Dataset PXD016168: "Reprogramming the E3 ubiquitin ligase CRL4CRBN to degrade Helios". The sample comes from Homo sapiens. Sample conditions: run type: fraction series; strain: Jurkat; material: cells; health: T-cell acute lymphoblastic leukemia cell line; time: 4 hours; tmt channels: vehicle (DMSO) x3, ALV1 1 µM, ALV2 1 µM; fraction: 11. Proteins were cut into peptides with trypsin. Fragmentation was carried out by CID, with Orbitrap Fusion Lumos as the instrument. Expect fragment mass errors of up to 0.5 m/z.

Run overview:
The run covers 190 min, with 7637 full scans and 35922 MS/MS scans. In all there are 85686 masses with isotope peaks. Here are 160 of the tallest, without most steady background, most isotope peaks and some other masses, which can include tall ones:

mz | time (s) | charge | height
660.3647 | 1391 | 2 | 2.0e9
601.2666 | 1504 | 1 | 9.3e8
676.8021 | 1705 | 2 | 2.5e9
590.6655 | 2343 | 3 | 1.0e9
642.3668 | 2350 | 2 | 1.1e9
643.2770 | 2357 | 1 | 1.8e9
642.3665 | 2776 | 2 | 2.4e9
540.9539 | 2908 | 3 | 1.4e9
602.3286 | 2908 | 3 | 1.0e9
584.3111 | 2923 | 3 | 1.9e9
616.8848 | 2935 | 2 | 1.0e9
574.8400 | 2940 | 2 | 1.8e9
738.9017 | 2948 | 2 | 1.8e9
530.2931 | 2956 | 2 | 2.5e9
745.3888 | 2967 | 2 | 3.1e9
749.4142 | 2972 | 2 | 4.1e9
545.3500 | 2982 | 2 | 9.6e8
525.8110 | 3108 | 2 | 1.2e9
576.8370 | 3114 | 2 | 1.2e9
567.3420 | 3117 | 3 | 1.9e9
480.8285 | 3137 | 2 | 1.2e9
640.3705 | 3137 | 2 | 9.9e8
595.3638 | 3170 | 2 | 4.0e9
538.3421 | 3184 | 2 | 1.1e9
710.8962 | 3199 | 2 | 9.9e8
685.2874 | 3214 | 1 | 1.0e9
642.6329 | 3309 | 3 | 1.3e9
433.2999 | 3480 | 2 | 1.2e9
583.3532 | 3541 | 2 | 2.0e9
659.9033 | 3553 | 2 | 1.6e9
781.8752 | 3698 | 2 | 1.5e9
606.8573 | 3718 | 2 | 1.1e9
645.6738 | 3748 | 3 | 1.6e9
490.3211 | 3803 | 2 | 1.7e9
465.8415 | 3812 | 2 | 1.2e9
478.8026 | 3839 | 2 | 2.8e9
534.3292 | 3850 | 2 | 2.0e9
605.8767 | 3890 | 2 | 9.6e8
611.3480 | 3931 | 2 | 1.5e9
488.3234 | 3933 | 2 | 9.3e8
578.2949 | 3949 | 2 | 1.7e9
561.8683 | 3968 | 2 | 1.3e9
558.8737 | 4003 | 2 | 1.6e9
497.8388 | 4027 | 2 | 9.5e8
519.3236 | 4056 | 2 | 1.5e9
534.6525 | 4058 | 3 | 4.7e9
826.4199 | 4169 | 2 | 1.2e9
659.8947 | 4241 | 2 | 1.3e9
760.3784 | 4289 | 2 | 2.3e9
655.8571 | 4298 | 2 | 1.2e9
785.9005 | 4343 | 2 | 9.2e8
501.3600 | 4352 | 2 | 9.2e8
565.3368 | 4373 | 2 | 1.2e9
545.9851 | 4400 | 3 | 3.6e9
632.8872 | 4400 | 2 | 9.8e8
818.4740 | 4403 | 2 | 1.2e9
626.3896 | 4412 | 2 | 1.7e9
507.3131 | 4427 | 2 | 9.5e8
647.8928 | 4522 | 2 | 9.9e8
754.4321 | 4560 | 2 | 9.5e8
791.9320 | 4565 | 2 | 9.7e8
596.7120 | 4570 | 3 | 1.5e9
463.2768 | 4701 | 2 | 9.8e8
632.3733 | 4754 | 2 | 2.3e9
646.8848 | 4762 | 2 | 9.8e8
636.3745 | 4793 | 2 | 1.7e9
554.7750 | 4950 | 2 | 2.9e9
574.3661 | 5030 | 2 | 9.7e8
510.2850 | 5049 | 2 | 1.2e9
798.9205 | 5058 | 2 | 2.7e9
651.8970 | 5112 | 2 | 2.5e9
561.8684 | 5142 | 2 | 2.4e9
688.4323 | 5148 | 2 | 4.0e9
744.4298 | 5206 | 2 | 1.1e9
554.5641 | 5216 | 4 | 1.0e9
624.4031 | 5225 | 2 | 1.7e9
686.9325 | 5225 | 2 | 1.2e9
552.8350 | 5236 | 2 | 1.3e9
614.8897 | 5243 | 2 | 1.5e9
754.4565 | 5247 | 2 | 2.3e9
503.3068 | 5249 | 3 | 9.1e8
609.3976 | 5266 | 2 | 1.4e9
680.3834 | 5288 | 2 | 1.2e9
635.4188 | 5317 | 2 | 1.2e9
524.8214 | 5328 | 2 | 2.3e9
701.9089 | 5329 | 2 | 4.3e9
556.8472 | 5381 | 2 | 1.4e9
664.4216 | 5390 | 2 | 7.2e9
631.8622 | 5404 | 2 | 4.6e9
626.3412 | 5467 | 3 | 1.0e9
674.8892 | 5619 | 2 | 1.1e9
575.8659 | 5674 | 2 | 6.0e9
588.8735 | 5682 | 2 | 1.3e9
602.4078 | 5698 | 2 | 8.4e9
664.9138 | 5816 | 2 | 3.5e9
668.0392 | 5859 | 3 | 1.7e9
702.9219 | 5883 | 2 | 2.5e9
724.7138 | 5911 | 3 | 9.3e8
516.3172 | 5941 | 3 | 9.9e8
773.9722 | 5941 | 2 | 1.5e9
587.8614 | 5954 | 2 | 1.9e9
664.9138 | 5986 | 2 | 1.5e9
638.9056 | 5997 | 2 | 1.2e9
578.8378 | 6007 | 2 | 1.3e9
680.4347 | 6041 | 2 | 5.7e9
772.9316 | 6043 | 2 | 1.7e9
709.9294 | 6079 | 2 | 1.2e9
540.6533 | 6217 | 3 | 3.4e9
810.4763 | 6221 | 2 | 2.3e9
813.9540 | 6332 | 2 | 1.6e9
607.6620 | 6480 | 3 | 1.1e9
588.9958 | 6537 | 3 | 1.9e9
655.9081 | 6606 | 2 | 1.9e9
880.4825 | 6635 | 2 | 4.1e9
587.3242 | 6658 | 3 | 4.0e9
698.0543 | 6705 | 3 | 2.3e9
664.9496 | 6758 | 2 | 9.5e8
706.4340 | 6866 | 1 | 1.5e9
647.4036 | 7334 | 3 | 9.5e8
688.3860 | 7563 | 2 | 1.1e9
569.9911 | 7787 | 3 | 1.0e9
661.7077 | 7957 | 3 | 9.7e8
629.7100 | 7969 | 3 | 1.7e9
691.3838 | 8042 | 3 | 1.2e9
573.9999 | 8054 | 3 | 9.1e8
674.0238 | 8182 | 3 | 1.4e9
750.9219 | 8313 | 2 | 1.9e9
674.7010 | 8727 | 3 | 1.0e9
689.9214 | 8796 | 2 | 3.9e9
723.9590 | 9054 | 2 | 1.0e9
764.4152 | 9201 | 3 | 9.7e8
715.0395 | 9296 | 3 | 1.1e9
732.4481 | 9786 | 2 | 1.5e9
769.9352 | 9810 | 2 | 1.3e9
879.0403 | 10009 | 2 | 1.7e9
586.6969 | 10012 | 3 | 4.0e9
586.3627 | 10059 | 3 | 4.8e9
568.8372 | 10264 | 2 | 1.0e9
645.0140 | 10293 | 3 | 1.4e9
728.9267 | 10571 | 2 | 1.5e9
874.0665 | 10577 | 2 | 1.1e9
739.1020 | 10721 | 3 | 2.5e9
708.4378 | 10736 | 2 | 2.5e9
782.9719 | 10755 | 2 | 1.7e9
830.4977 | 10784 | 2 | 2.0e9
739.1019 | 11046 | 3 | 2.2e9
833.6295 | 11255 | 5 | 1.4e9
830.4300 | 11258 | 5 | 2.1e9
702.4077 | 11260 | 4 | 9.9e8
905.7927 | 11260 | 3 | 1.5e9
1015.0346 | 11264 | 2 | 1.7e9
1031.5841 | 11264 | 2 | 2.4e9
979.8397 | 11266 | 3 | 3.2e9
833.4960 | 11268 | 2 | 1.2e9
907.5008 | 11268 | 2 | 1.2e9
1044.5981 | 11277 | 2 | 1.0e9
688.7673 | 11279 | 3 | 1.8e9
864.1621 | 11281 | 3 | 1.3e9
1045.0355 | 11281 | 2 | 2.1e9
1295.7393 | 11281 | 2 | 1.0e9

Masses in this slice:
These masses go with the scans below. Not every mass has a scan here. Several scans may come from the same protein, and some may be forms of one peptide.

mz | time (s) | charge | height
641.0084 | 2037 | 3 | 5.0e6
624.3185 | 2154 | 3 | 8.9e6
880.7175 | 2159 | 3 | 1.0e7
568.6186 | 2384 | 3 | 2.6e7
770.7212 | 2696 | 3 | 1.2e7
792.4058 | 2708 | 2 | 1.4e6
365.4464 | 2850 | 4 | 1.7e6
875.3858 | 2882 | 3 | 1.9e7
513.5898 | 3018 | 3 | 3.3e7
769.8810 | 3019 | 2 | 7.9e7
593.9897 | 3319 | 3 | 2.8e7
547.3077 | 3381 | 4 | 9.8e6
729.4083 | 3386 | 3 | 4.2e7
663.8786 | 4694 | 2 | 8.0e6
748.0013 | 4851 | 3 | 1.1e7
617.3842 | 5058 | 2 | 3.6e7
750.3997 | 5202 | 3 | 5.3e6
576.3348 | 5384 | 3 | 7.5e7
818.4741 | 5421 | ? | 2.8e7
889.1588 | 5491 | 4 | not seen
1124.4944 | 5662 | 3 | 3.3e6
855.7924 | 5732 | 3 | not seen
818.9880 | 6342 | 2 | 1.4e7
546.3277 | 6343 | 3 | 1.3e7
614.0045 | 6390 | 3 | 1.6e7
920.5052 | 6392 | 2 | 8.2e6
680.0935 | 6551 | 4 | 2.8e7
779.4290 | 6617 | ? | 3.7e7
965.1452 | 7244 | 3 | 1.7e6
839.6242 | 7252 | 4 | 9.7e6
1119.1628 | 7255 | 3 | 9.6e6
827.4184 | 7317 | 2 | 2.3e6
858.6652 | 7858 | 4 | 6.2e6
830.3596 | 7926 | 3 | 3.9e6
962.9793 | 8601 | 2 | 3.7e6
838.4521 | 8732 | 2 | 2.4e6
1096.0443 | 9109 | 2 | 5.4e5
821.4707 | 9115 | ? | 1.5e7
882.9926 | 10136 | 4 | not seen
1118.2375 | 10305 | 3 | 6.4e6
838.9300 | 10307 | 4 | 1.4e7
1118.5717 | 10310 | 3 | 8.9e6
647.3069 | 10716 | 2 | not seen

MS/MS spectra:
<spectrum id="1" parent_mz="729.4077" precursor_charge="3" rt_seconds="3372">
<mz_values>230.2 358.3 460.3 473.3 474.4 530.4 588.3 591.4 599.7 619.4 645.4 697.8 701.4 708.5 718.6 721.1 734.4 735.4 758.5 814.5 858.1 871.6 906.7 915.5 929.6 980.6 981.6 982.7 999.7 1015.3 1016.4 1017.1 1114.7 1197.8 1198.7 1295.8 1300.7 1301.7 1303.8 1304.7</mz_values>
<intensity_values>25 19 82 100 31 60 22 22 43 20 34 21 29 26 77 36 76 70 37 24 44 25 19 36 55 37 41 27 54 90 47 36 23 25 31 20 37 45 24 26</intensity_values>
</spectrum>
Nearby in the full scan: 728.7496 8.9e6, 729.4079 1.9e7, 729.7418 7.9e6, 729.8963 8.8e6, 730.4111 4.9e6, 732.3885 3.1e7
Peptide call: [TMT6plex]-QNFDVRPQSGANGLPK[TMT6plex] 0.90
From: Sarcoplasmic/endoplasmic reticulum calcium ATPase regulator ARLN (ARLN, Q8WVX3)
Fragment matches: 358.3 b1 | 473.3 y2 | 474.4 y2+i | 591.4 a3 | 599.7 y10²⁺ | 619.4 b3 | 734.4 b4 | 858.1 y14²⁺ | 1197.8 y10 | 1301.7 b9

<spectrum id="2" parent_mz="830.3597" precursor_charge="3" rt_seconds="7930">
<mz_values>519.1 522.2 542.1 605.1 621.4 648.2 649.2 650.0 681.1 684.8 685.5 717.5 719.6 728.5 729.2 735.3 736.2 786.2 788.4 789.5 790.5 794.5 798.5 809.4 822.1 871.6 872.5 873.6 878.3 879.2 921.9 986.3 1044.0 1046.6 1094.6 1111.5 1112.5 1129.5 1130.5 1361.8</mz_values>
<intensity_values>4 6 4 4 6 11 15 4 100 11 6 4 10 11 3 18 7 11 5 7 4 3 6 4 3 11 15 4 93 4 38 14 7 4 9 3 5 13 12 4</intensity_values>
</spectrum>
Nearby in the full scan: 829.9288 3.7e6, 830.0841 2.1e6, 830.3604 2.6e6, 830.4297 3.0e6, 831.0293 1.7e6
Peptide call: [Acetyl]-METDESPSPLPC[Carbamidomethyl]GPAGEAVMESR 0.90
From: Microprocessor complex subunit DGCR8 (DGCR8, Q8WYQ5)
Fragment matches: 519.1 b4 | 522.2 y4 | 621.4 y5 | 648.2 b5 | 681.1 y13²⁺ | 684.8 b12-H2O²⁺ | 728.5 y14-H2O²⁺ | 735.3 b6 | 736.2 b6+i | 786.2 y15²⁺ | 878.3 y8 | 879.2 y8+i | 921.9 y18²⁺ | 986.3 y19²⁺ | 1046.6 y10 | 1111.5 b10-H2O | 1129.5 b10

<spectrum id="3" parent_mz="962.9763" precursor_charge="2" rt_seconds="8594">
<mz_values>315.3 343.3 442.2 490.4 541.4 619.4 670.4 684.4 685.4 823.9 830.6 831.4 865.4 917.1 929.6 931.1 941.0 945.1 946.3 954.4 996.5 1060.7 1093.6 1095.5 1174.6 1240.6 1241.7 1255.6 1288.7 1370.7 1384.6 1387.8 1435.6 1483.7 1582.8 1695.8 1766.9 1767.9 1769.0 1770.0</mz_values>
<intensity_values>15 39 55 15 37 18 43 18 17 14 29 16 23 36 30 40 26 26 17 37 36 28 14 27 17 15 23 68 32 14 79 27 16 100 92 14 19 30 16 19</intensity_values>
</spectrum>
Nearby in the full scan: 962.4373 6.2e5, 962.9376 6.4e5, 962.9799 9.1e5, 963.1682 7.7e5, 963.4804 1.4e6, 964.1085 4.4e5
Peptide call: [TMT6plex]-LVVEC[Carbamidomethyl]VMNN[Deamidated]VTC[Carbamidomethyl]TR 0.65
From: Fatty acid-binding protein 5 (FABP5, Q01469), if the peptide is right
Fragment matches: 315.3 a1 | 343.3 b1 | 442.2 b2 | 541.4 b3 | 619.4 y10-H2O²⁺ or y5-NH3 | 670.4 b4 | 830.6 b5 | 831.4 b5+i | 865.4 y7 | 929.6 b6 | 954.4 precursor-H2O²⁺ | 996.5 y8 | 1060.7 b7 | 1095.5 y9 | 1174.6 b8 | 1255.6 y10 | 1370.7 b10-H2O | 1384.6 y11 | 1483.7 y12 | 1582.8 y13

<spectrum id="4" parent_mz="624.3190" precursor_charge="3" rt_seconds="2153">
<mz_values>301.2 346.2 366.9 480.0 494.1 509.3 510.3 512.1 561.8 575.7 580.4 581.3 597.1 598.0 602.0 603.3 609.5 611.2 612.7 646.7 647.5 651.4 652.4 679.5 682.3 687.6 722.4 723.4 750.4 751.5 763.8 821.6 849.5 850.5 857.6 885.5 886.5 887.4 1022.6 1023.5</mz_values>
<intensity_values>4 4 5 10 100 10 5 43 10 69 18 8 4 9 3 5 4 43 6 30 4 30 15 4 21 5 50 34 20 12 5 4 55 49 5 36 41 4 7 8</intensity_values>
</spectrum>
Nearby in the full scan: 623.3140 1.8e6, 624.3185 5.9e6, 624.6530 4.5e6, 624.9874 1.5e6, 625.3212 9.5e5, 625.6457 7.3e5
Peptide call: [TMT6plex]-QGYTAVHYAAAYGNR 0.99
From: Serine/threonine-protein phosphatase 6 regulatory ankyrin repeat subunit C (ANKRD52, Q8NB46)
Fragment matches: 346.2 y3 | 494.1 b7²⁺ | 509.3 y4 | 510.3 y4+i | 512.1 y9²⁺ | 575.7 b8²⁺ | 580.4 y5 | 581.3 y5+i | 597.1 y11²⁺ | 602.0 b9-H2O²⁺ | 611.2 b9²⁺ | 646.7 b10²⁺ | 651.4 y6 | 652.4 y6+i | 679.5 b4 | 682.3 b11²⁺ | 722.4 y7 | 750.4 b5 | 751.5 b5+i | 821.6 a6 | 849.5 b6 | 885.5 y8 | 1022.6 y9

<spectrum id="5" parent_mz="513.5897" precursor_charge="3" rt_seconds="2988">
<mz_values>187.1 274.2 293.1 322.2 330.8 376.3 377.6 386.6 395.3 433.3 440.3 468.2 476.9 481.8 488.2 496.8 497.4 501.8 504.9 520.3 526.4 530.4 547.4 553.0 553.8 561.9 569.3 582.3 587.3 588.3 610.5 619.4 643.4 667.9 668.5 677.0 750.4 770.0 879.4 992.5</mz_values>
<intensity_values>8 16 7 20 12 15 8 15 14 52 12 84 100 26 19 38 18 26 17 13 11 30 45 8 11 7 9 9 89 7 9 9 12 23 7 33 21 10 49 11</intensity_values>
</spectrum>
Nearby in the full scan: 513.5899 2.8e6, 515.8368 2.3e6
Peptide call: DADDAVYELNGK[TMT6plex] 0.99
From: Serine/arginine-rich splicing factor 4 (SRSF4, Q08170) (or a close relative)
Fragment matches: 187.1 b2 | 274.2 y3²⁺ or a3 | 330.8 y4²⁺ | 376.3 y1 | 395.3 y5²⁺ | 433.3 y2 | 440.3 b8²⁺ | 476.9 y6²⁺ | 488.2 b5 | 496.8 b9²⁺ | 526.4 y7²⁺ | 530.4 y3-NH3 | 547.4 y3 | 553.0 y8-H2O²⁺ | 553.8 b10²⁺ | 561.9 y8²⁺ | 569.3 b6-H2O | 582.3 b11²⁺ | 587.3 b6 | 588.3 b6+i | 610.5 y9-H2O²⁺ | 619.4 y9²⁺ | 643.4 y4-NH3 | 667.9 y10-H2O²⁺ | 677.0 y10²⁺ | 750.4 b7 | 879.4 b8 | 992.5 b9

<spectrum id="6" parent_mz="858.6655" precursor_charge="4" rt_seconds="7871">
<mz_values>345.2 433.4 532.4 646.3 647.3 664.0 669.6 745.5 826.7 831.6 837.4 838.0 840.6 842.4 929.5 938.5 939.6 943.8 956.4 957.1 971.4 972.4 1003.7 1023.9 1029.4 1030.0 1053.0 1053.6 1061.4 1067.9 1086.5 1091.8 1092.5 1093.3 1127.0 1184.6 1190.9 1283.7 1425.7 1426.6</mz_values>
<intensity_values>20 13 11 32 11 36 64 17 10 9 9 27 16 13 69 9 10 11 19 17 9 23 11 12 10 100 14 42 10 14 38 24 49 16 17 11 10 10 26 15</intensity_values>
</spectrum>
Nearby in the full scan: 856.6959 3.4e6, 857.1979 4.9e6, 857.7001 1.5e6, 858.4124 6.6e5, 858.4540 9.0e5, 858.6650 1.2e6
Peptide call: no reliable match

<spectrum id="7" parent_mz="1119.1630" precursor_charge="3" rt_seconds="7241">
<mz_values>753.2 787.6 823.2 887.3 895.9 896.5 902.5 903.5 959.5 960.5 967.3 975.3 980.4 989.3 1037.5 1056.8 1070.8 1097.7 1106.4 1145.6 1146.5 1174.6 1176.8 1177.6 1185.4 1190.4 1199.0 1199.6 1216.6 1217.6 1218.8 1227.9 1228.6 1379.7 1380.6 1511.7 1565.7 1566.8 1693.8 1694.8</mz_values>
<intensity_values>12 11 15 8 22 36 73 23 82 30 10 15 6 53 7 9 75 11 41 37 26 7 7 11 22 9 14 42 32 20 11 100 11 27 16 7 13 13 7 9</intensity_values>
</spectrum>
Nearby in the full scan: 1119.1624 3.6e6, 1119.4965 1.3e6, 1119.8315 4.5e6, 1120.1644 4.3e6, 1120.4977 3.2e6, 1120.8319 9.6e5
Peptide call: [TMT6plex]-GLTC[Carbamidomethyl]ESC[Carbamidomethyl]HTTQSAQWYAWGPPNMQC[Carbamidomethyl]R 0.90
From: Metastasis-associated protein MTA2 (MTA2, O94776)
Fragment matches: 753.2 b11²⁺ | 823.2 b13-H2O²⁺ | 895.9 b14²⁺ | 902.5 y7 | 903.5 y7+i | 959.5 y8 | 960.5 y8+i | 989.3 b15²⁺ | 1037.5 b7 | 1070.8 b16²⁺ | 1106.4 b17²⁺ | 1145.6 y9 | 1146.5 y9+i | 1174.6 b8 | 1190.4 b18-H2O²⁺ | 1199.0 b18²⁺ | 1216.6 y10 | 1217.6 y10+i | 1227.9 b19²⁺ | 1379.7 y11 | 1380.6 y11+i | 1565.7 y12 | 1566.8 y12+i | 1693.8 y13 | 1694.8 y13+i

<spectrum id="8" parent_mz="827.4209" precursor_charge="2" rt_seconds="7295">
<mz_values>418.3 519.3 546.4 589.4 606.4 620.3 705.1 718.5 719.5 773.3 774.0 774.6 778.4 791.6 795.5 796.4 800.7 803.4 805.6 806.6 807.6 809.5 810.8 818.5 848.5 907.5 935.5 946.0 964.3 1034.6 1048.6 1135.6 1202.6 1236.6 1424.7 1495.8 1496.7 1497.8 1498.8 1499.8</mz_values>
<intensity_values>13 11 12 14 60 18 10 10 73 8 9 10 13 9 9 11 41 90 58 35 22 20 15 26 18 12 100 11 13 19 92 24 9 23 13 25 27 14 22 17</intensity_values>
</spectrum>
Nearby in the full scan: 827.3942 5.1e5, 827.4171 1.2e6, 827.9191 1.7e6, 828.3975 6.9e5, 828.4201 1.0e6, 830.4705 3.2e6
Peptide call: [TMT6plex]-GMTTWELPGGYGR 0.99
From: Membrane-bound transcription factor site-1 protease (MBTPS1, Q14703)
Fragment matches: 418.3 b2 | 519.3 b3 | 589.4 y6-NH3 | 606.4 y6 | 620.3 b4 | 719.5 y7 | 778.4 a5 | 818.5 precursor-H2O²⁺ | 848.5 y8 | 907.5 a6 | 935.5 b6 | 1034.6 y9 | 1048.6 b7 | 1135.6 y10 | 1202.6 b9 | 1236.6 y11

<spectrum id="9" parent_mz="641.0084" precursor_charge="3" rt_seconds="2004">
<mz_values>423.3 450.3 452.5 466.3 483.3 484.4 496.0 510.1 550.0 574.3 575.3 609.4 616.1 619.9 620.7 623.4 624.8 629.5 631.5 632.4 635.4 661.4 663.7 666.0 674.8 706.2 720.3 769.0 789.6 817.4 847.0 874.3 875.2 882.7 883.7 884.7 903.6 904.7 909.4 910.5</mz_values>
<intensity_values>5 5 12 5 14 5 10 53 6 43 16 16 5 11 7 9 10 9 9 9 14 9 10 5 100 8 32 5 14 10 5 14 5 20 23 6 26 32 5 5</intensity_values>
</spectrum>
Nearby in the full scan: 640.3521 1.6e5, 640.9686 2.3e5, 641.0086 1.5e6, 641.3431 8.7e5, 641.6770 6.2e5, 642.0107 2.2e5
Peptide call: [TMT6plex]-DNDSGGSRPPLLPPGGR 0.90
From: WAS/WASL-interacting protein family member 1 (WIPF1, O43516)
Fragment matches: 452.5 y9²⁺ | 466.3 y5-NH3 | 483.3 y5 | 484.4 y5+i | 510.1 b8²⁺ | 574.3 b3 | 575.3 b3+i | 635.4 precursor-H2O³⁺ | 661.4 b4 | 663.7 b11²⁺ | 674.8 y14²⁺ | 720.3 b12²⁺ | 817.4 b14²⁺ | 874.3 b16²⁺ | 903.6 y9

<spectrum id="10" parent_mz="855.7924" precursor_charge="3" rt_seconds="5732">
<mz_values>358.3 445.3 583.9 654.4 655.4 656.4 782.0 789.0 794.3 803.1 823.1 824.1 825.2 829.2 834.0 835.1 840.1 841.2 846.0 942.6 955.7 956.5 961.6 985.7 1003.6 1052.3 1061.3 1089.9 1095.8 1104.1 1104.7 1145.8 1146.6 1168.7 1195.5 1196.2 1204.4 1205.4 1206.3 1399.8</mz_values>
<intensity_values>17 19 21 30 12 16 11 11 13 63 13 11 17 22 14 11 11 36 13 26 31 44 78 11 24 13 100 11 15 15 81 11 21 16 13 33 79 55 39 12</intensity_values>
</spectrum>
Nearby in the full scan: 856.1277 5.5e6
Peptide call: [TMT6plex]-QSPLSSSSPFSNRPPLPPTPSR 0.90
From: WAS/WASL-interacting protein family member 1 (WIPF1, O43516)
Fragment matches: 358.3 b1 | 445.3 b2 | 654.4 y6 | 782.0 y14²⁺ | 803.1 b13²⁺ | 961.6 y9 | 1003.6 b8 | 1052.3 y20-H2O²⁺ | 1061.3 y20²⁺ | 1104.1 b19²⁺ | 1104.7 y21²⁺ | 1196.2 b21²⁺

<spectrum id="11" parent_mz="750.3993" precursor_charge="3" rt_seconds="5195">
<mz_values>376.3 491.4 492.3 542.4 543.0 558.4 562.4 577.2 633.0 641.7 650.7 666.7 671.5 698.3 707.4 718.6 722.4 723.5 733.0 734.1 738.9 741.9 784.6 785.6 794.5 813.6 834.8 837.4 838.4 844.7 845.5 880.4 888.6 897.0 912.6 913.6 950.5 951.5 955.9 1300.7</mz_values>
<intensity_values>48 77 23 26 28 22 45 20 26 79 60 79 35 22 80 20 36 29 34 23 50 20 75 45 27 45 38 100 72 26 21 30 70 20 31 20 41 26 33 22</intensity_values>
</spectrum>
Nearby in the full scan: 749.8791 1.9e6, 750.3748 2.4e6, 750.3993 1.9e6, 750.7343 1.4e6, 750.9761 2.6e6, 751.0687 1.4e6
Peptide call: [TMT6plex]-SQILIQNGSEIDC[Carbamidomethyl]ADK[TMT6plex] 0.99
From: Serine/threonine-protein phosphatase 6 regulatory ankyrin repeat subunit C (ANKRD52, Q8NB46)
Fragment matches: 376.3 y1 | 491.4 y2 | 492.3 y2+i | 542.4 b8²⁺ | 558.4 b3 | 562.4 y3 | 641.7 b10-H2O²⁺ | 650.7 b10²⁺ | 671.5 b4 | 707.4 b11²⁺ | 722.4 y4 | 784.6 b5 | 785.6 b5+i | 837.4 y5 | 844.7 b13²⁺ | 880.4 b14²⁺ | 912.6 b6 | 913.6 b6+i | 950.5 y6 | 951.5 y6+i

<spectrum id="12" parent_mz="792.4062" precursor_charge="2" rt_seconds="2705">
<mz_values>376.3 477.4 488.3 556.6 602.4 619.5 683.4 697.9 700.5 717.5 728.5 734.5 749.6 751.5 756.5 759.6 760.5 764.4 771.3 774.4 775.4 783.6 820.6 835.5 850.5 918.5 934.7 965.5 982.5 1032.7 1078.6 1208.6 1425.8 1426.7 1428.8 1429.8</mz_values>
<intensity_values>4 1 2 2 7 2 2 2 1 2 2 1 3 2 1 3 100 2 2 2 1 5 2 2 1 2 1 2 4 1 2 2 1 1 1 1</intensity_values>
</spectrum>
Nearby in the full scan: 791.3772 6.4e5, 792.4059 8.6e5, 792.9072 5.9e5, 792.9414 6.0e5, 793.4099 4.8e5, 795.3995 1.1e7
Peptide call: [TMT6plex]-EEM[Oxidation]EAFPEK[TMT6plex] 0.90
From: Proteasome assembly chaperone 4 (PSMG4, Q5JS54)
Fragment matches: 376.3 y1 | 602.4 y3 | 749.6 y4 | 764.4 b4 | 783.6 precursor-H2O²⁺ | 835.5 b5 | 982.5 b6

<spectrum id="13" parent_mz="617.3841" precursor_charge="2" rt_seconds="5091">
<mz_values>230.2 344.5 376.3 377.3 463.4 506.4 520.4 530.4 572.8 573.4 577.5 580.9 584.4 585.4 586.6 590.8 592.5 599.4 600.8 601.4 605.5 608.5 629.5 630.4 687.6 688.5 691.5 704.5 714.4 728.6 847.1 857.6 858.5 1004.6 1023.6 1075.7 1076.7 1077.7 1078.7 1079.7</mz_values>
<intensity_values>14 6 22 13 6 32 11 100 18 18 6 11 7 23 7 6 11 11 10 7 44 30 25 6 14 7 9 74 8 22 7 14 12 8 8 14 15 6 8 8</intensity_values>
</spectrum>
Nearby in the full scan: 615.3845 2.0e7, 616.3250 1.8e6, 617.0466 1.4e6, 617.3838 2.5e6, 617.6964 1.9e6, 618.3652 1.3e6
Peptide call: [TMT6plex]-FEVVPGK[TMT6plex] 0.99
From: Microprocessor complex subunit DGCR8 (DGCR8, Q8WYQ5) (or a close relative)
Fragment matches: 376.3 y1 | 506.4 b2 | 530.4 y3 | 577.5 a3 | 605.5 b3 | 608.5 precursor-H2O²⁺ | 629.5 y4 | 630.4 y4+i | 704.5 b4 | 728.6 y5 | 857.6 y6

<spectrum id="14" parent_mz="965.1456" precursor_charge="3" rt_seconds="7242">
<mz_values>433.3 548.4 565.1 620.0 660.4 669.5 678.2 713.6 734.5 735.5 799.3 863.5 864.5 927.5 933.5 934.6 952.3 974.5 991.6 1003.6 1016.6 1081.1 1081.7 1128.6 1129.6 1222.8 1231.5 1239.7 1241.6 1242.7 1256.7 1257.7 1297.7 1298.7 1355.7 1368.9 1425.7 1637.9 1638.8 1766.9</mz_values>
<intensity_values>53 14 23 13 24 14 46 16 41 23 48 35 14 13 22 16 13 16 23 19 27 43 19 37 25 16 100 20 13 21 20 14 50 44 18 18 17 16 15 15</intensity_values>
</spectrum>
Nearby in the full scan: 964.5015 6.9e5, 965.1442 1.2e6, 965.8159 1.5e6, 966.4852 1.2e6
Peptide call: [TMT6plex]-TQ[Deamidated]TVC[Carbamidomethyl]NFTDGALVQHQEWDGK[TMT6plex] 0.70; or [TMT6plex]-TQTVC[Carbamidomethyl]N[Deamidated]FTDGALVQHQEWDGK[TMT6plex] 0.25
Localization is not certain.
From: Fatty acid-binding protein 5 (FABP5, Q01469) (or a close relative)
Fragment matches, assuming the first: 433.3 y2 | 548.4 y3 | 565.1 y7²⁺ | 660.4 b4 | 678.2 b10²⁺ | 713.6 b11²⁺ | 734.5 y4 | 735.5 y4+i | 799.3 y12²⁺ | 863.5 y5 | 864.5 y5+i | 952.3 b15²⁺ | 974.5 y6-NH3 | 991.6 y6 | 1128.6 y7 | 1129.6 y7+i | 1231.5 b19²⁺ | 1239.7 y8-NH3 | 1256.7 y8 | 1257.7 y8+i | 1297.7 b9 | 1298.7 b9+i | 1355.7 y9 | 1425.7 b11 | 1637.9 b13 | 1638.8 b13+i

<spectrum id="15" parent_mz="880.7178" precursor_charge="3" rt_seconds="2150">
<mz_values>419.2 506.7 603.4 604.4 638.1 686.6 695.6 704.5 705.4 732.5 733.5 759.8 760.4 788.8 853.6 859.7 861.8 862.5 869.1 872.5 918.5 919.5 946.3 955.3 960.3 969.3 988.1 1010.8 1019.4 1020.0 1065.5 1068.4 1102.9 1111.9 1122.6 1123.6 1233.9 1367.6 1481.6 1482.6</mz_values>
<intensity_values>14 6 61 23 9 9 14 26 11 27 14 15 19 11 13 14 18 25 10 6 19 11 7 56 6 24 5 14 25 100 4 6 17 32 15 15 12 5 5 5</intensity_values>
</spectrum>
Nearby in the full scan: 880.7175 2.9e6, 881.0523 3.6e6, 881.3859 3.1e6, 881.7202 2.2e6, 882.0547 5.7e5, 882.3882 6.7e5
Peptide call: [TMT6plex]-HSSYPAGTEDDEGM[Oxidation]GEEPSPFR 0.99
From: Bcl2-associated agonist of cell death (BAD, Q92934)
Fragment matches: 419.2 y3 | 603.4 y5 | 604.4 y5+i | 638.1 b10²⁺ | 686.6 b11-H2O²⁺ or b4-H2O | 695.6 b11²⁺ | 704.5 b4 | 705.4 b4+i | 732.5 y6 | 733.5 y6+i | 759.8 b12²⁺ | 788.8 b13²⁺ | 861.8 b14²⁺ | 872.5 b6 | 918.5 y8 | 919.5 y8+i | 946.3 b16-H2O²⁺ | 955.3 b16²⁺ | 969.3 y18²⁺ | 1019.4 b17²⁺ | 1065.5 y9 | 1111.9 b19²⁺ | 1122.6 y10 | 1233.9 b21²⁺ | 1481.6 y13 | 1482.6 y13+i

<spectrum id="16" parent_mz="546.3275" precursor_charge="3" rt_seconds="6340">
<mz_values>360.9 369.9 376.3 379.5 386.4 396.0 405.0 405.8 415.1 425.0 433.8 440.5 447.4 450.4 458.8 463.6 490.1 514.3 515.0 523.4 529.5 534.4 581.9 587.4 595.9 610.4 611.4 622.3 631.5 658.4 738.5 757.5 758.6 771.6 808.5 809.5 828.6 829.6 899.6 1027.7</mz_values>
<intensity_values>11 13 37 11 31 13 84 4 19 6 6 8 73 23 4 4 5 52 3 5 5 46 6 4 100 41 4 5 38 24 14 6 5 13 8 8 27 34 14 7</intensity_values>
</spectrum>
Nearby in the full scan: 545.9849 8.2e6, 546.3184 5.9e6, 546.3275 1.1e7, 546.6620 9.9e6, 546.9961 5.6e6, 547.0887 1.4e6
Peptide call: [TMT6plex]-SVIELQQYAK[TMT6plex] 0.99
From: Microprocessor complex subunit DGCR8 (DGCR8, Q8WYQ5)
Fragment matches: 369.9 y4²⁺ | 376.3 y1 | 386.4 b5²⁺ | 433.8 y5²⁺ | 447.4 y2 | 450.4 b6²⁺ | 514.3 b7²⁺ | 529.5 b3 | 595.9 b8²⁺ | 610.4 y3 | 631.5 b9²⁺ | 658.4 b4 | 738.5 y4 | 771.6 b5 | 899.6 b6 | 1027.7 b7

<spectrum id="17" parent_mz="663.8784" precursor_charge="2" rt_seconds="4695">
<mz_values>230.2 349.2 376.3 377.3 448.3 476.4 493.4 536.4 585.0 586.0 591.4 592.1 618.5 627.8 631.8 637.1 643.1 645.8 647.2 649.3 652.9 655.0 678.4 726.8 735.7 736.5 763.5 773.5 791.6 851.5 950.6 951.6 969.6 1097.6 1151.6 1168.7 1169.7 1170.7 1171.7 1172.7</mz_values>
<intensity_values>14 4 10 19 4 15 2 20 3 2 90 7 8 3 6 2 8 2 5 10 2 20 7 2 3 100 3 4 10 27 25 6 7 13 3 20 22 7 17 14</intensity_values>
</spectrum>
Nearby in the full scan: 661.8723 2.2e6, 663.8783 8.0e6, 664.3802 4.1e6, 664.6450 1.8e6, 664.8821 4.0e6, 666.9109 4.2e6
Peptide call: [TMT6plex]-FVDSIC[Carbamidomethyl]K[TMT6plex] 0.99
From: Transmembrane protein 135 (TMEM135, Q86UB9)
Fragment matches: 349.2 a1 | 376.3 y1 | 377.3 b1 | 448.3 a2 | 476.4 b2 | 536.4 y2 | 591.4 b3 | 649.3 y3 | 655.0 precursor-H2O²⁺ | 678.4 b4 | 736.5 y4 | 763.5 a5 | 773.5 b5-H2O | 791.6 b5 | 851.5 y5 | 950.6 y6 | 951.6 b6

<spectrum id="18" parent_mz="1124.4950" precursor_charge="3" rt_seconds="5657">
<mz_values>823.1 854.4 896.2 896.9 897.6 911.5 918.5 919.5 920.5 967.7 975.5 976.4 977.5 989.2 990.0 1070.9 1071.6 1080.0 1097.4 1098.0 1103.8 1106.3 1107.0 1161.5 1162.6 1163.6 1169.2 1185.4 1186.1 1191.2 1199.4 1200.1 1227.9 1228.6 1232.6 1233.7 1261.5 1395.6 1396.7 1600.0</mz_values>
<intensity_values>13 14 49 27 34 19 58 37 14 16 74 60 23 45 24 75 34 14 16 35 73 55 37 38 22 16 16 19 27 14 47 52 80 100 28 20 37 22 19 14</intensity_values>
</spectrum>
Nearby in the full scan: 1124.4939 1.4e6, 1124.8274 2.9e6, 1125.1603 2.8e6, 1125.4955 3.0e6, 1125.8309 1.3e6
Compared with scan 7, the neutral mass is about 16.00 Da heavier. Shared peaks include that scan's b14²⁺, b15²⁺, b16²⁺, b17²⁺, b18²⁺ and b19²⁺. Moved by the same mass: scan 7's y7 to 918.5, y8 to 975.5, y9 to 1161.5, y10 to 1232.6, y11 to 1395.6.
Peptide call: [TMT6plex]-GLTC[Carbamidomethyl]ESC[Carbamidomethyl]HTTQSAQWYAWGPPNM[Oxidation]QC[Carbamidomethyl]R 0.60
From: Metastasis-associated protein MTA2 (MTA2, O94776), if the peptide is right
Fragment matches: 823.1 b13-H2O²⁺ | 896.2 b14²⁺ | 918.5 y7 | 919.5 y7+i | 975.5 y8 | 989.2 b15²⁺ | 1070.9 b16²⁺ | 1106.3 b17²⁺ | 1161.5 y9 | 1162.6 y9+i | 1199.4 b18²⁺ | 1227.9 b19²⁺ | 1232.6 y10 | 1233.7 y10+i | 1395.6 y11 | 1396.7 y11+i

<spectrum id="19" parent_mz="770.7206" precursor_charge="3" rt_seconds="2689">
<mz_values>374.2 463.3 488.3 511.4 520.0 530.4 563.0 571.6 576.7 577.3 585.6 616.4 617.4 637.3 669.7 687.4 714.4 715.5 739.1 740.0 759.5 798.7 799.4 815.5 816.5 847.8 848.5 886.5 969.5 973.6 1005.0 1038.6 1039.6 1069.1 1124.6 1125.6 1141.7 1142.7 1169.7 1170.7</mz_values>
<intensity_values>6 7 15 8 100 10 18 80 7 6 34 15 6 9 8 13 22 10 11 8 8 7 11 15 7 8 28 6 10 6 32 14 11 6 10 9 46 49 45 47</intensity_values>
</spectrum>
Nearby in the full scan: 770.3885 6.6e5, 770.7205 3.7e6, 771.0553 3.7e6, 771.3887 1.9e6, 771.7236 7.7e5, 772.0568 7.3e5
Peptide call: [TMT6plex]-ADNPSPNLMPASAQAQNAQR 0.99
From: Mastermind-like protein 1 (MAML1, Q92585)
Fragment matches: 374.2 y3 | 463.3 b7²⁺ | 488.3 y4 | 520.0 b8²⁺ | 530.4 b3 | 571.6 y11²⁺ | 585.6 b9²⁺ | 616.4 y5 | 617.4 y5+i | 637.3 y12²⁺ | 669.7 b11²⁺ | 687.4 y6 | 714.4 b5 | 715.5 b5+i | 815.5 y7 | 816.5 y7+i | 847.8 b15²⁺ | 886.5 y8 | 973.6 y9 | 1038.6 b8 | 1039.6 b8+i | 1124.6 y11-NH3 | 1125.6 y11-NH3+i | 1141.7 y11 | 1169.7 b9

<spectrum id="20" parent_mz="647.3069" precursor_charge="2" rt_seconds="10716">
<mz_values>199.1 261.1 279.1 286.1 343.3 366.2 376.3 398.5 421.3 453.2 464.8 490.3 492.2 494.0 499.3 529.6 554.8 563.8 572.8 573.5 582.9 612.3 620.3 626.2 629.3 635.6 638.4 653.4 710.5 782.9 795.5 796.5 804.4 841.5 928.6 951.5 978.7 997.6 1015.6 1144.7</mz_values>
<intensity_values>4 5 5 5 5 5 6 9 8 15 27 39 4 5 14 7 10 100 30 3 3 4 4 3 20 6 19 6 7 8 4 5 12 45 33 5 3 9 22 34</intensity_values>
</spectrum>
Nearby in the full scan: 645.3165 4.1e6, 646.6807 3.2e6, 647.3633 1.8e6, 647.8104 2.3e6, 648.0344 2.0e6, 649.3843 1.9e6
Peptide call: [TMT6plex]-LFYGMSSEM 0.99
From: GMP reductase 2 (GMPR2, Q9P2T1)
Fragment matches: 261.1 y2-H2O | 279.1 y2 | 343.3 b1 | 366.2 y3 | 453.2 y4 | 490.3 b2 | 638.4 precursor-H2O²⁺ | 653.4 b3 | 710.5 b4 | 804.4 y7 | 841.5 b5 | 928.6 b6 | 951.5 y8 | 997.6 b7-H2O | 1015.6 b7 | 1144.7 b8

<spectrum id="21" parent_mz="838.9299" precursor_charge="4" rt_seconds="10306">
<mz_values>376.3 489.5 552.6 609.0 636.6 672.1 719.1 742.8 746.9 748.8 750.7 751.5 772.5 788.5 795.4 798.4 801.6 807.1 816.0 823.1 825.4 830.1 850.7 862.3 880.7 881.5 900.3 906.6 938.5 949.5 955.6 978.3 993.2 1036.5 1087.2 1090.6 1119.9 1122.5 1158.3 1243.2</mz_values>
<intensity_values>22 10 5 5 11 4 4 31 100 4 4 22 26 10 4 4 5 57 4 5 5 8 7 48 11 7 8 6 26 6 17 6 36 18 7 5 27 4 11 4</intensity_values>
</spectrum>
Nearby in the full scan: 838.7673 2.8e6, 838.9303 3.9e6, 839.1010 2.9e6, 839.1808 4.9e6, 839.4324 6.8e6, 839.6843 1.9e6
Peptide call: [TMT6plex]-ELDAAHTGTTGQDSDFPVTAASTVDFLK[TMT6plex] 0.90
From: Protein PRR14L (PRR14L, Q5THK1)
Fragment matches: 376.3 y1 | 489.5 y2 | 636.6 y3 | 751.5 y4 | 850.7 y5 | 938.5 b16²⁺ | 949.5 b7-H2O | 1036.5 b18²⁺ | 1087.2 b19²⁺ | 1122.5 b20²⁺ | 1158.3 b21²⁺ | 1243.2 b23-H2O²⁺

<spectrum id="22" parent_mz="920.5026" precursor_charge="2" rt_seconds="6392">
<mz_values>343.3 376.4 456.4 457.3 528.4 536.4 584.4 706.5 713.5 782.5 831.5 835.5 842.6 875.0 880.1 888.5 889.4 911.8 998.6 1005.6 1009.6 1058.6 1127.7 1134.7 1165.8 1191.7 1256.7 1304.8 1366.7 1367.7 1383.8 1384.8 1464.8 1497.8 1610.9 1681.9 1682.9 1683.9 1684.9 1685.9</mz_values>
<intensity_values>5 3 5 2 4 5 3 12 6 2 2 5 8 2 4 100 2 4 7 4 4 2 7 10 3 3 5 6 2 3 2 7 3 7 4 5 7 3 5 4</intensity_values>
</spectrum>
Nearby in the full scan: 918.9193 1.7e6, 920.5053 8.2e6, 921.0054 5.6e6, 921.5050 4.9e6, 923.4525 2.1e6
Peptide call: [TMT6plex]-LIQEEYEGIC[Carbamidomethyl]K[TMT6plex] 0.99
From: Phospholipid-transporting ATPase IH (ATP11A, P98196)
Fragment matches: 343.3 b1 | 376.4 y1 | 456.4 b2 | 536.4 y2 | 584.4 b3 | 706.5 y4 | 713.5 b4 | 835.5 y5 | 842.6 b5 | 911.8 precursor-H2O²⁺ | 998.6 y6 | 1005.6 b6 | 1127.7 y7 | 1134.7 b7 | 1191.7 b8 | 1256.7 y8 | 1304.8 b9 | 1366.7 y9-H2O | 1367.7 y9-NH3 | 1384.8 y9 | 1464.8 b10 | 1497.8 y10

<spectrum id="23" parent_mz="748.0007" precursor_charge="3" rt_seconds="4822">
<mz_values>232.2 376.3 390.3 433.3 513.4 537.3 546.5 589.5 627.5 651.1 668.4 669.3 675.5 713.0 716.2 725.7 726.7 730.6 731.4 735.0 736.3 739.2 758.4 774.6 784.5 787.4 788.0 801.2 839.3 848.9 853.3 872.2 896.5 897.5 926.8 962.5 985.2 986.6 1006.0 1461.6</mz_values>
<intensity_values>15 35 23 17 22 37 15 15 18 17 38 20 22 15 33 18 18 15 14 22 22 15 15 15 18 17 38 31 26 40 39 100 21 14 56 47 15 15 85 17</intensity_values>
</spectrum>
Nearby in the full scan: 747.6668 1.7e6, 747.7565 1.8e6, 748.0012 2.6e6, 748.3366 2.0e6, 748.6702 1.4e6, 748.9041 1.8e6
Peptide call: unidentified

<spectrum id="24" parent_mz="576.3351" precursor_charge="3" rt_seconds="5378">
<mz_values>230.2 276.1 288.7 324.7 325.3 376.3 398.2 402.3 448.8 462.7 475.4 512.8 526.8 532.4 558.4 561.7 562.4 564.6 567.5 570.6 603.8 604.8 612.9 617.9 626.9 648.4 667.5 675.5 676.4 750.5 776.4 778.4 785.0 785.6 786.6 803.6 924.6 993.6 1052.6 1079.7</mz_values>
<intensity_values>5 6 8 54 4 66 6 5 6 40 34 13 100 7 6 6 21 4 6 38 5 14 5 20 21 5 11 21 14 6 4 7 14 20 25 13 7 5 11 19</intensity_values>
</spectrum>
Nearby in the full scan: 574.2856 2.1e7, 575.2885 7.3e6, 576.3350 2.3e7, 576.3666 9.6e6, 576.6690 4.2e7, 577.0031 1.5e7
Peptide call: [TMT6plex]-RFDFEQVTVK[TMT6plex] 0.99
From: Microprocessor complex subunit DGCR8 (DGCR8, Q8WYQ5)
Fragment matches: 288.7 y3²⁺ | 324.7 b3²⁺ | 376.3 y1 | 398.2 b4²⁺ | 402.3 y5²⁺ | 462.7 b5²⁺ | 475.4 y2 | 526.8 b6²⁺ | 558.4 y3-H2O | 567.5 b7-H2O²⁺ | 570.6 precursor-H2O³⁺ | 617.9 b8-H2O²⁺ | 626.9 b8²⁺ | 648.4 b3 | 667.5 b9-H2O²⁺ | 675.5 y4 | 778.4 b4-NH3 | 803.6 y5 | 924.6 b5 | 1052.6 b6 | 1079.7 y7

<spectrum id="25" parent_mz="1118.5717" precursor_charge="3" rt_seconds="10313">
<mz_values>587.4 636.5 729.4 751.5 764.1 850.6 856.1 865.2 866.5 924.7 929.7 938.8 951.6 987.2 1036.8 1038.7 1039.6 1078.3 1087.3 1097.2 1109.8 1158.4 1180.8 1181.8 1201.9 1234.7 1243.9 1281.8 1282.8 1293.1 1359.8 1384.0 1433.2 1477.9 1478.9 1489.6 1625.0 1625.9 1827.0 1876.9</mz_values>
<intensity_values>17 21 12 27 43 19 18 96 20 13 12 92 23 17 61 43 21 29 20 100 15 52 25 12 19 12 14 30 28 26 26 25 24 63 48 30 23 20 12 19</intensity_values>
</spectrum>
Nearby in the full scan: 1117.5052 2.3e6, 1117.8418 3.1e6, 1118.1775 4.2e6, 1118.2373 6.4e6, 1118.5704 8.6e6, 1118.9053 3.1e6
Peptide call: [TMT6plex]-ELDAAHTGTTGQDSDFPVTAASTVDFLK[TMT6plex] at M+1 0.55; or [TMT6plex]-ELDAAHTGTTGQ[Deamidated]DSDFPVTAASTVDFLK[TMT6plex] 0.45
The 1 Da shift has two readings: isotope or deamidation.
From: Protein PRR14L (PRR14L, Q5THK1)
Fragment matches, assuming the first: 587.4 b3 | 636.5 y3 | 729.4 b5 | 751.5 y4 | 764.1 b13²⁺ | 850.6 y5 | 856.1 b15-H2O²⁺ | 865.2 b15²⁺ | 866.5 b6 | 929.7 b16-H2O²⁺ | 938.8 b16²⁺ | 951.6 y6 | 987.2 b17²⁺ | 1036.8 b18²⁺ | 1038.7 y7 | 1039.6 y7+i | 1078.3 b19-H2O²⁺ | 1087.3 b19²⁺ | 1109.8 y8 | 1158.4 b21²⁺ | 1180.8 y9 | 1181.8 y9+i | 1201.9 b22²⁺ | 1243.9 y22²⁺ or b23-NH3²⁺ | 1281.8 y10 | 1282.8 y10+i | 1384.0 y25²⁺ | 1477.9 y12 | 1478.9 y12+i | 1489.6 b27²⁺ | 1625.0 y13 | 1625.9 y13+i | 1827.0 y15

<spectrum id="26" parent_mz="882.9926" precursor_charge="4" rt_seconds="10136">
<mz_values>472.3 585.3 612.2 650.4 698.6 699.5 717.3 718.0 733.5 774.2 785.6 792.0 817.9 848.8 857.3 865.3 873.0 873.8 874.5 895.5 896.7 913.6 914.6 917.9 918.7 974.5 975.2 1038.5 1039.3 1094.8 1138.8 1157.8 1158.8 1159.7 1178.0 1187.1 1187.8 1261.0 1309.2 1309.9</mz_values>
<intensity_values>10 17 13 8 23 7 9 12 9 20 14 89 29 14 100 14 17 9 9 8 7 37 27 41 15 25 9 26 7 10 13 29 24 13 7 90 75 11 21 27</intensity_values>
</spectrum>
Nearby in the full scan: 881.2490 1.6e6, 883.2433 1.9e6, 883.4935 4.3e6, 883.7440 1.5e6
Peptide call: [TMT6plex]-NQIISQPFPSLQLSISLC[Carbamidomethyl]HSSNDK[TMT6plex]K[TMT6plex] 0.99
From: Mediator of RNA polymerase II transcription subunit 17 (MED17, Q9NVC6)
Fragment matches: 472.3 b2 | 612.2 y12³⁺ | 698.6 b4 | 699.5 b4+i | 733.5 y2 | 774.2 y9²⁺ | 785.6 b5 | 792.0 b12²⁺ | 848.8 b13²⁺ or y3 | 873.0 y19³⁺ | 895.5 b6-H2O | 913.6 b6 | 914.6 b6+i | 917.9 y12²⁺ | 974.5 y13²⁺ | 1038.5 y14²⁺ | 1094.8 y15²⁺ | 1157.8 b8 | 1158.8 b8+i | 1178.0 y17-H2O²⁺ | 1187.1 y17²⁺ | 1309.2 y19²⁺

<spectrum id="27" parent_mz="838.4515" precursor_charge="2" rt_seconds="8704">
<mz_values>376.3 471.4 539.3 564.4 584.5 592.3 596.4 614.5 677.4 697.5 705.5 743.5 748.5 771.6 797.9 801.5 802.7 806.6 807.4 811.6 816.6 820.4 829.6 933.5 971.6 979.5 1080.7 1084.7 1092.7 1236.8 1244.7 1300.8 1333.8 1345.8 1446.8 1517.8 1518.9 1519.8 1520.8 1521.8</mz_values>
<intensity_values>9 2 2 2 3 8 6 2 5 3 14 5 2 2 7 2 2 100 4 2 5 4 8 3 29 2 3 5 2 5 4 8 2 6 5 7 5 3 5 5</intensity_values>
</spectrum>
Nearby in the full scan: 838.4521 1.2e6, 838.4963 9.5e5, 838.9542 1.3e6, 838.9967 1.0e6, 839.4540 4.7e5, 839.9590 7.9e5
Peptide call: [TMT6plex]-TTC[Carbamidomethyl]LPMFGYK[TMT6plex] 0.99
From: Integrin beta-3 (ITGB3, P05106)
Fragment matches: 376.3 y1 | 539.3 y2 | 564.4 a3 | 592.3 b3 | 596.4 y3 | 677.4 a4 | 705.5 b4 | 743.5 y4 | 802.7 b5 | 829.6 precursor-H2O²⁺ | 933.5 b6 | 971.6 y6 | 1080.7 b7 | 1084.7 y7 | 1244.7 y8 | 1300.8 b9 | 1345.8 y9

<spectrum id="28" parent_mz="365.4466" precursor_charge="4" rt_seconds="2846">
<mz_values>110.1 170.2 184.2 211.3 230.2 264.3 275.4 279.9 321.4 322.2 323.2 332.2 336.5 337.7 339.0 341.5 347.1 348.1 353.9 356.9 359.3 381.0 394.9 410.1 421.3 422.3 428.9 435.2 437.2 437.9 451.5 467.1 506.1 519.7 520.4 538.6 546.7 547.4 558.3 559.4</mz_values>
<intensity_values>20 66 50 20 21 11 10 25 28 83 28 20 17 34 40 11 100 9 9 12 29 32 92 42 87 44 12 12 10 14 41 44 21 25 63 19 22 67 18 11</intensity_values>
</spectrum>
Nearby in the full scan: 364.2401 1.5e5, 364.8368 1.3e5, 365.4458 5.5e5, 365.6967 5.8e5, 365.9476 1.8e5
Peptide call: [TMT6plex]-HC[Carbamidomethyl]NFLHVFR 0.99
From: U2 small nuclear ribonucleoprotein auxiliary factor 35 kDa subunit-related protein 1 (ZRSR2P1, Q15695) (or a close relative)
Fragment matches: 110.1 imm H | 184.2 b1²⁺ | 211.3 y3²⁺ | 264.3 b2²⁺ | 279.9 y4²⁺ | 321.4 b3²⁺ | 322.2 y2 | 336.5 y5²⁺ | 347.1 b6³⁺ | 394.9 b4²⁺ | 410.1 y6²⁺ | 421.3 y3 | 451.5 b5²⁺ | 467.1 y7²⁺ | 519.7 b6²⁺ | 546.7 y8²⁺ | 558.3 y4

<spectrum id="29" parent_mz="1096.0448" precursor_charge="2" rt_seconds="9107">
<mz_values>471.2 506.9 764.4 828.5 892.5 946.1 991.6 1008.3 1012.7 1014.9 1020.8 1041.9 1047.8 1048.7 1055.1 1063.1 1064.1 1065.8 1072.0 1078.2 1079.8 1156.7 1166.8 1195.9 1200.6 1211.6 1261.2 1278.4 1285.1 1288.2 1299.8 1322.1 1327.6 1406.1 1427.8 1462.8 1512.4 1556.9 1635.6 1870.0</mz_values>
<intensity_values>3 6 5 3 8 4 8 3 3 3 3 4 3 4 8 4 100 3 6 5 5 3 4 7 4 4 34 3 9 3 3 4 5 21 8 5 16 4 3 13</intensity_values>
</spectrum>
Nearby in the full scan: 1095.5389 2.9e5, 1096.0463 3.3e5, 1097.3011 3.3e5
Peptide call: [TMT6plex]-QYLEEVGYTDTILDM[Oxidation]R 0.90
From: Striatin-4 (STRN4, Q9NRL3)
Fragment matches: 764.4 y6 | 892.5 b5 | 991.6 b6 | 1048.7 b7 | 1200.6 y10 | 1211.6 b8 | 1299.8 y11 | 1427.8 b10 | 1870.0 b14

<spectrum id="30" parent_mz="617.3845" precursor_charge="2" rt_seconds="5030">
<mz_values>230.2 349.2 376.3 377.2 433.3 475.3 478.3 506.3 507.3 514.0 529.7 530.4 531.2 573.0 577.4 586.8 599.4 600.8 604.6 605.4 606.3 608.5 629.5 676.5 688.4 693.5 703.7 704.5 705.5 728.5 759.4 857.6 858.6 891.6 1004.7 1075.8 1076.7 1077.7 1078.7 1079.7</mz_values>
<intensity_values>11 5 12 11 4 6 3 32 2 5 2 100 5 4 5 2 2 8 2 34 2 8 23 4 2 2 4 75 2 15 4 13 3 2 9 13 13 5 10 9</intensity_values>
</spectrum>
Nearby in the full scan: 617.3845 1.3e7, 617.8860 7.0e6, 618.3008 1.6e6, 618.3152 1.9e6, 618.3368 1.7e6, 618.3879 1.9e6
The same precursor as scan 13. Shared peaks include scan 13's b2, b3, b4, y1, y3, y4, y5 and y6.
Peptide call: [TMT6plex]-FEVVPGK[TMT6plex] 0.99
From: Microprocessor complex subunit DGCR8 (DGCR8, Q8WYQ5) (or a close relative)
Fragment matches: 349.2 a1 | 376.3 y1 | 377.2 b1 | 433.3 y2 | 478.3 a2 | 506.3 b2 | 507.3 b2+i | 530.4 y3 | 531.2 y3+i | 577.4 a3 | 605.4 b3 | 606.3 b3+i | 608.5 precursor-H2O²⁺ | 629.5 y4 | 676.5 a4 | 704.5 b4 | 705.5 b4+i | 728.5 y5 | 857.6 y6

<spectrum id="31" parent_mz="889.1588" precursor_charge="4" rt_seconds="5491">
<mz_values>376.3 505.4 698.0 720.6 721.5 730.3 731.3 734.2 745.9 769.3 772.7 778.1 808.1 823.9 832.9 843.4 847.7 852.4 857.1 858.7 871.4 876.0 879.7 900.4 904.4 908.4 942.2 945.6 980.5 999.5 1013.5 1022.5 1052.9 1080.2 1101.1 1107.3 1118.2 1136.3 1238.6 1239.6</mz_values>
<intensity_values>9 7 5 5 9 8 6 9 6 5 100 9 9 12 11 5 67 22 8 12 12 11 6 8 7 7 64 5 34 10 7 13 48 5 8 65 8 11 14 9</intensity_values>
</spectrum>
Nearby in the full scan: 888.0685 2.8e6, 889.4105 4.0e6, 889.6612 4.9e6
Peptide call: [TMT6plex]-TVGGC[Carbamidomethyl]GALPHGASC[Carbamidomethyl]PYSQERPGAIGLDGC[Carbamidomethyl]YSE at M+1 0.95
From: Serine/threonine-protein phosphatase 6 regulatory ankyrin repeat subunit C (ANKRD52, Q8NB46)
Fragment matches: 730.3 y6 | 772.7 b20³⁺ | 778.1 b14²⁺ | 823.9 b22³⁺ | 843.4 y7 | 847.7 b23³⁺ | 900.4 y8 | 904.4 b25³⁺ | 942.2 b26³⁺ | 945.6 b8 | 980.5 b27³⁺ | 999.5 b28³⁺ | 1013.5 y9 | 1052.9 b29³⁺ | 1107.3 b30³⁺ | 1136.3 b31³⁺ | 1238.6 y12 | 1239.6 y12+i

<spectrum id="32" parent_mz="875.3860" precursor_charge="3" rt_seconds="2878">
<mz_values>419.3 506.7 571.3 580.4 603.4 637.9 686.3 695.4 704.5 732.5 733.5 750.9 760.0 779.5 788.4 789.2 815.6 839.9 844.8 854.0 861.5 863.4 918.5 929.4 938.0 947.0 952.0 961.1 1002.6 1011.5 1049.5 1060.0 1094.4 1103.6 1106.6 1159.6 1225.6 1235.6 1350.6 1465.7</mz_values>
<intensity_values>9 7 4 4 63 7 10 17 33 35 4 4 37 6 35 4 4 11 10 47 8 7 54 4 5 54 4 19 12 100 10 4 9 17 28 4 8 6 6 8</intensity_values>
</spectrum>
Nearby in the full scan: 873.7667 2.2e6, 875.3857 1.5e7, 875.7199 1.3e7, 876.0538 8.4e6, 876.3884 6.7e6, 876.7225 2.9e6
Compared with scan 15, this peptide measures about 16.00 Da lighter. Shared peaks include that scan's b10²⁺, b11²⁺, b12²⁺, b13²⁺, y3, y5, y6 and y8. Moved by the same mass, divided by the ion's charge: scan 15's b14²⁺ to 854.0, b16²⁺ to 947.0, b17²⁺ to 1011.5, b19²⁺ to 1103.6, b21²⁺ to 1225.6.
Peptide call: [TMT6plex]-HSSYPAGTEDDEGMGEEPSPFR 0.99
From: Bcl2-associated agonist of cell death (BAD, Q92934)
Fragment matches: 419.3 y3 | 580.4 b9²⁺ | 603.4 y5 | 637.9 b10²⁺ | 686.3 b11-H2O²⁺ or b4-H2O | 695.4 b11²⁺ | 704.5 b4 | 732.5 y6 | 750.9 b12-H2O²⁺ | 760.0 b12²⁺ | 779.5 b13-H2O²⁺ | 788.4 b13²⁺ | 854.0 b14²⁺ | 861.5 y7 | 918.5 y8 | 929.4 b7 | 938.0 b16-H2O²⁺ | 947.0 b16²⁺ | 952.0 y18-H2O²⁺ | 961.1 y18²⁺ | 1002.6 a8 or b17-H2O²⁺ | 1011.5 b17²⁺ | 1049.5 y9 | 1060.0 b18²⁺ | 1094.4 b19-H2O²⁺ | 1103.6 b19²⁺ | 1106.6 y10 | 1159.6 b9 | 1225.6 b21²⁺ | 1235.6 y11 | 1350.6 y12 | 1465.7 y13

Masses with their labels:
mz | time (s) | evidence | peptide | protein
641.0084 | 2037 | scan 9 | [TMT6plex]-DNDSGGSRPPLLPPGGR | WIPF1
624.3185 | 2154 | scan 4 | [TMT6plex]-QGYTAVHYAAAYGNR | ANKRD52
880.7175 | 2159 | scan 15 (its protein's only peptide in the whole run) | [TMT6plex]-HSSYPAGTEDDEGM[Oxidation]GEEPSPFR | BAD (rests on one peptide)
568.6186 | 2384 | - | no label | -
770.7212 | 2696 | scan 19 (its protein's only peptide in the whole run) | [TMT6plex]-ADNPSPNLMPASAQAQNAQR | MAML1 (rests on one peptide)
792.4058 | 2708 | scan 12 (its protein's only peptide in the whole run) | [TMT6plex]-EEM[Oxidation]EAFPEK[TMT6plex] | PSMG4 (rests on one peptide)
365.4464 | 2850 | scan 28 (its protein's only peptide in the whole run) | [TMT6plex]-HC[Carbamidomethyl]NFLHVFR | ZRSR2P1 (or a close relative) (rests on one peptide)
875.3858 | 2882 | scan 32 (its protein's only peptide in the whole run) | [TMT6plex]-HSSYPAGTEDDEGMGEEPSPFR | BAD (rests on one peptide)
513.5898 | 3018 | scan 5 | DADDAVYELNGK[TMT6plex] | SRSF4 (or a close relative)
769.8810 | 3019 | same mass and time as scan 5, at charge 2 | DADDAVYELNGK[TMT6plex] | SRSF4 (or a close relative)
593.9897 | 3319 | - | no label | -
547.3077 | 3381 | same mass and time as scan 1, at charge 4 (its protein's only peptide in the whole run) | [TMT6plex]-QNFDVRPQSGANGLPK[TMT6plex] | ARLN (rests on one peptide)
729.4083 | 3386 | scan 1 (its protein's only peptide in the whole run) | [TMT6plex]-QNFDVRPQSGANGLPK[TMT6plex] | ARLN (rests on one peptide)
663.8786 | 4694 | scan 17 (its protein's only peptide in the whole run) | [TMT6plex]-FVDSIC[Carbamidomethyl]K[TMT6plex] | TMEM135 (rests on one peptide)
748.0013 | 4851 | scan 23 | no label | -
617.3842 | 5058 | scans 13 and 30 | [TMT6plex]-FEVVPGK[TMT6plex] | DGCR8 (or a close relative)
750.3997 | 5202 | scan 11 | [TMT6plex]-SQILIQNGSEIDC[Carbamidomethyl]ADK[TMT6plex] | ANKRD52
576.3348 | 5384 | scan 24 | [TMT6plex]-RFDFEQVTVK[TMT6plex] | DGCR8
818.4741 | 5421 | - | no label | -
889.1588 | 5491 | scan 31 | [TMT6plex]-TVGGC[Carbamidomethyl]GALPHGASC[Carbamidomethyl]PYSQERPGAIGLDGC[Carbamidomethyl]YSE at M+1 | ANKRD52
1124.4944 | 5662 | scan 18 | [TMT6plex]-GLTC[Carbamidomethyl]ESC[Carbamidomethyl]HTTQSAQWYAWGPPNM[Oxidation]QC[Carbamidomethyl]R (uncertain) | MTA2, if the peptide is right
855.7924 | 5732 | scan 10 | [TMT6plex]-QSPLSSSSPFSNRPPLPPTPSR | WIPF1
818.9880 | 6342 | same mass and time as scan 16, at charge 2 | [TMT6plex]-SVIELQQYAK[TMT6plex] | DGCR8
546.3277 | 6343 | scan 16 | [TMT6plex]-SVIELQQYAK[TMT6plex] | DGCR8
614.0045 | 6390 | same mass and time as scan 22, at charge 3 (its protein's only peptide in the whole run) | [TMT6plex]-LIQEEYEGIC[Carbamidomethyl]K[TMT6plex] | ATP11A (rests on one peptide)
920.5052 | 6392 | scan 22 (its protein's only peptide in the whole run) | [TMT6plex]-LIQEEYEGIC[Carbamidomethyl]K[TMT6plex] | ATP11A (rests on one peptide)
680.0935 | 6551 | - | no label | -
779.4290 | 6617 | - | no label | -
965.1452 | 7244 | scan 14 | [TMT6plex]-TQ[Deamidated]TVC[Carbamidomethyl]NFTDGALVQHQEWDGK[TMT6plex] (site uncertain) | FABP5 (or a close relative)
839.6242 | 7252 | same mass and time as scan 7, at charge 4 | [TMT6plex]-GLTC[Carbamidomethyl]ESC[Carbamidomethyl]HTTQSAQWYAWGPPNMQC[Carbamidomethyl]R | MTA2
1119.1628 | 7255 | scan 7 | [TMT6plex]-GLTC[Carbamidomethyl]ESC[Carbamidomethyl]HTTQSAQWYAWGPPNMQC[Carbamidomethyl]R | MTA2
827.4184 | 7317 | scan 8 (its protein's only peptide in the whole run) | [TMT6plex]-GMTTWELPGGYGR | MBTPS1 (rests on one peptide)
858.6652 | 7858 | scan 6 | no label | -
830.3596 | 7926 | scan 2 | [Acetyl]-METDESPSPLPC[Carbamidomethyl]GPAGEAVMESR | DGCR8
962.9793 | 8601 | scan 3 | [TMT6plex]-LVVEC[Carbamidomethyl]VMNN[Deamidated]VTC[Carbamidomethyl]TR (uncertain) | FABP5, if the peptide is right
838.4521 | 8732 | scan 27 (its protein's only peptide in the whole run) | [TMT6plex]-TTC[Carbamidomethyl]LPMFGYK[TMT6plex] | ITGB3 (rests on one peptide)
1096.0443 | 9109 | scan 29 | [TMT6plex]-QYLEEVGYTDTILDM[Oxidation]R | STRN4
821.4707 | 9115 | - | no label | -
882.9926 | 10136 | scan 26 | [TMT6plex]-NQIISQPFPSLQLSISLC[Carbamidomethyl]HSSNDK[TMT6plex]K[TMT6plex] | MED17
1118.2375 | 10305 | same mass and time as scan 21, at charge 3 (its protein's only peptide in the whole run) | [TMT6plex]-ELDAAHTGTTGQDSDFPVTAASTVDFLK[TMT6plex] | PRR14L (rests on one peptide)
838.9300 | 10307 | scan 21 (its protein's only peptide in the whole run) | [TMT6plex]-ELDAAHTGTTGQDSDFPVTAASTVDFLK[TMT6plex] | PRR14L (rests on one peptide)
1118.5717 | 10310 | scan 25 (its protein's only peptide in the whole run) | [TMT6plex]-ELDAAHTGTTGQDSDFPVTAASTVDFLK[TMT6plex] at M+1 (uncertain) | PRR14L (rests on one peptide)
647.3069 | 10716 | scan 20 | [TMT6plex]-LFYGMSSEM | GMPR2

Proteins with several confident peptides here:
- Scans 2, 13, 16, 24 and 30: 4 peptides of Microprocessor complex subunit DGCR8 (DGCR8, Q8WYQ5). These scans cover residues 1-23, 447-456, 641-647 and 714-723 of its 773 residues. 1 of the peptides could also come from a close relative.
- Scans 4, 11 and 31: 3 peptides of Serine/threonine-protein phosphatase 6 regulatory ankyrin repeat subunit C (ANKRD52, Q8NB46). These scans cover residues 322-337, 549-563 and 1045-1076 of its 1076 residues.
- Scans 9 and 10: 2 peptides of WAS/WASL-interacting protein family member 1 (WIPF1, O43516). These scans cover residues 118-134 and 237-258 of its 503 residues.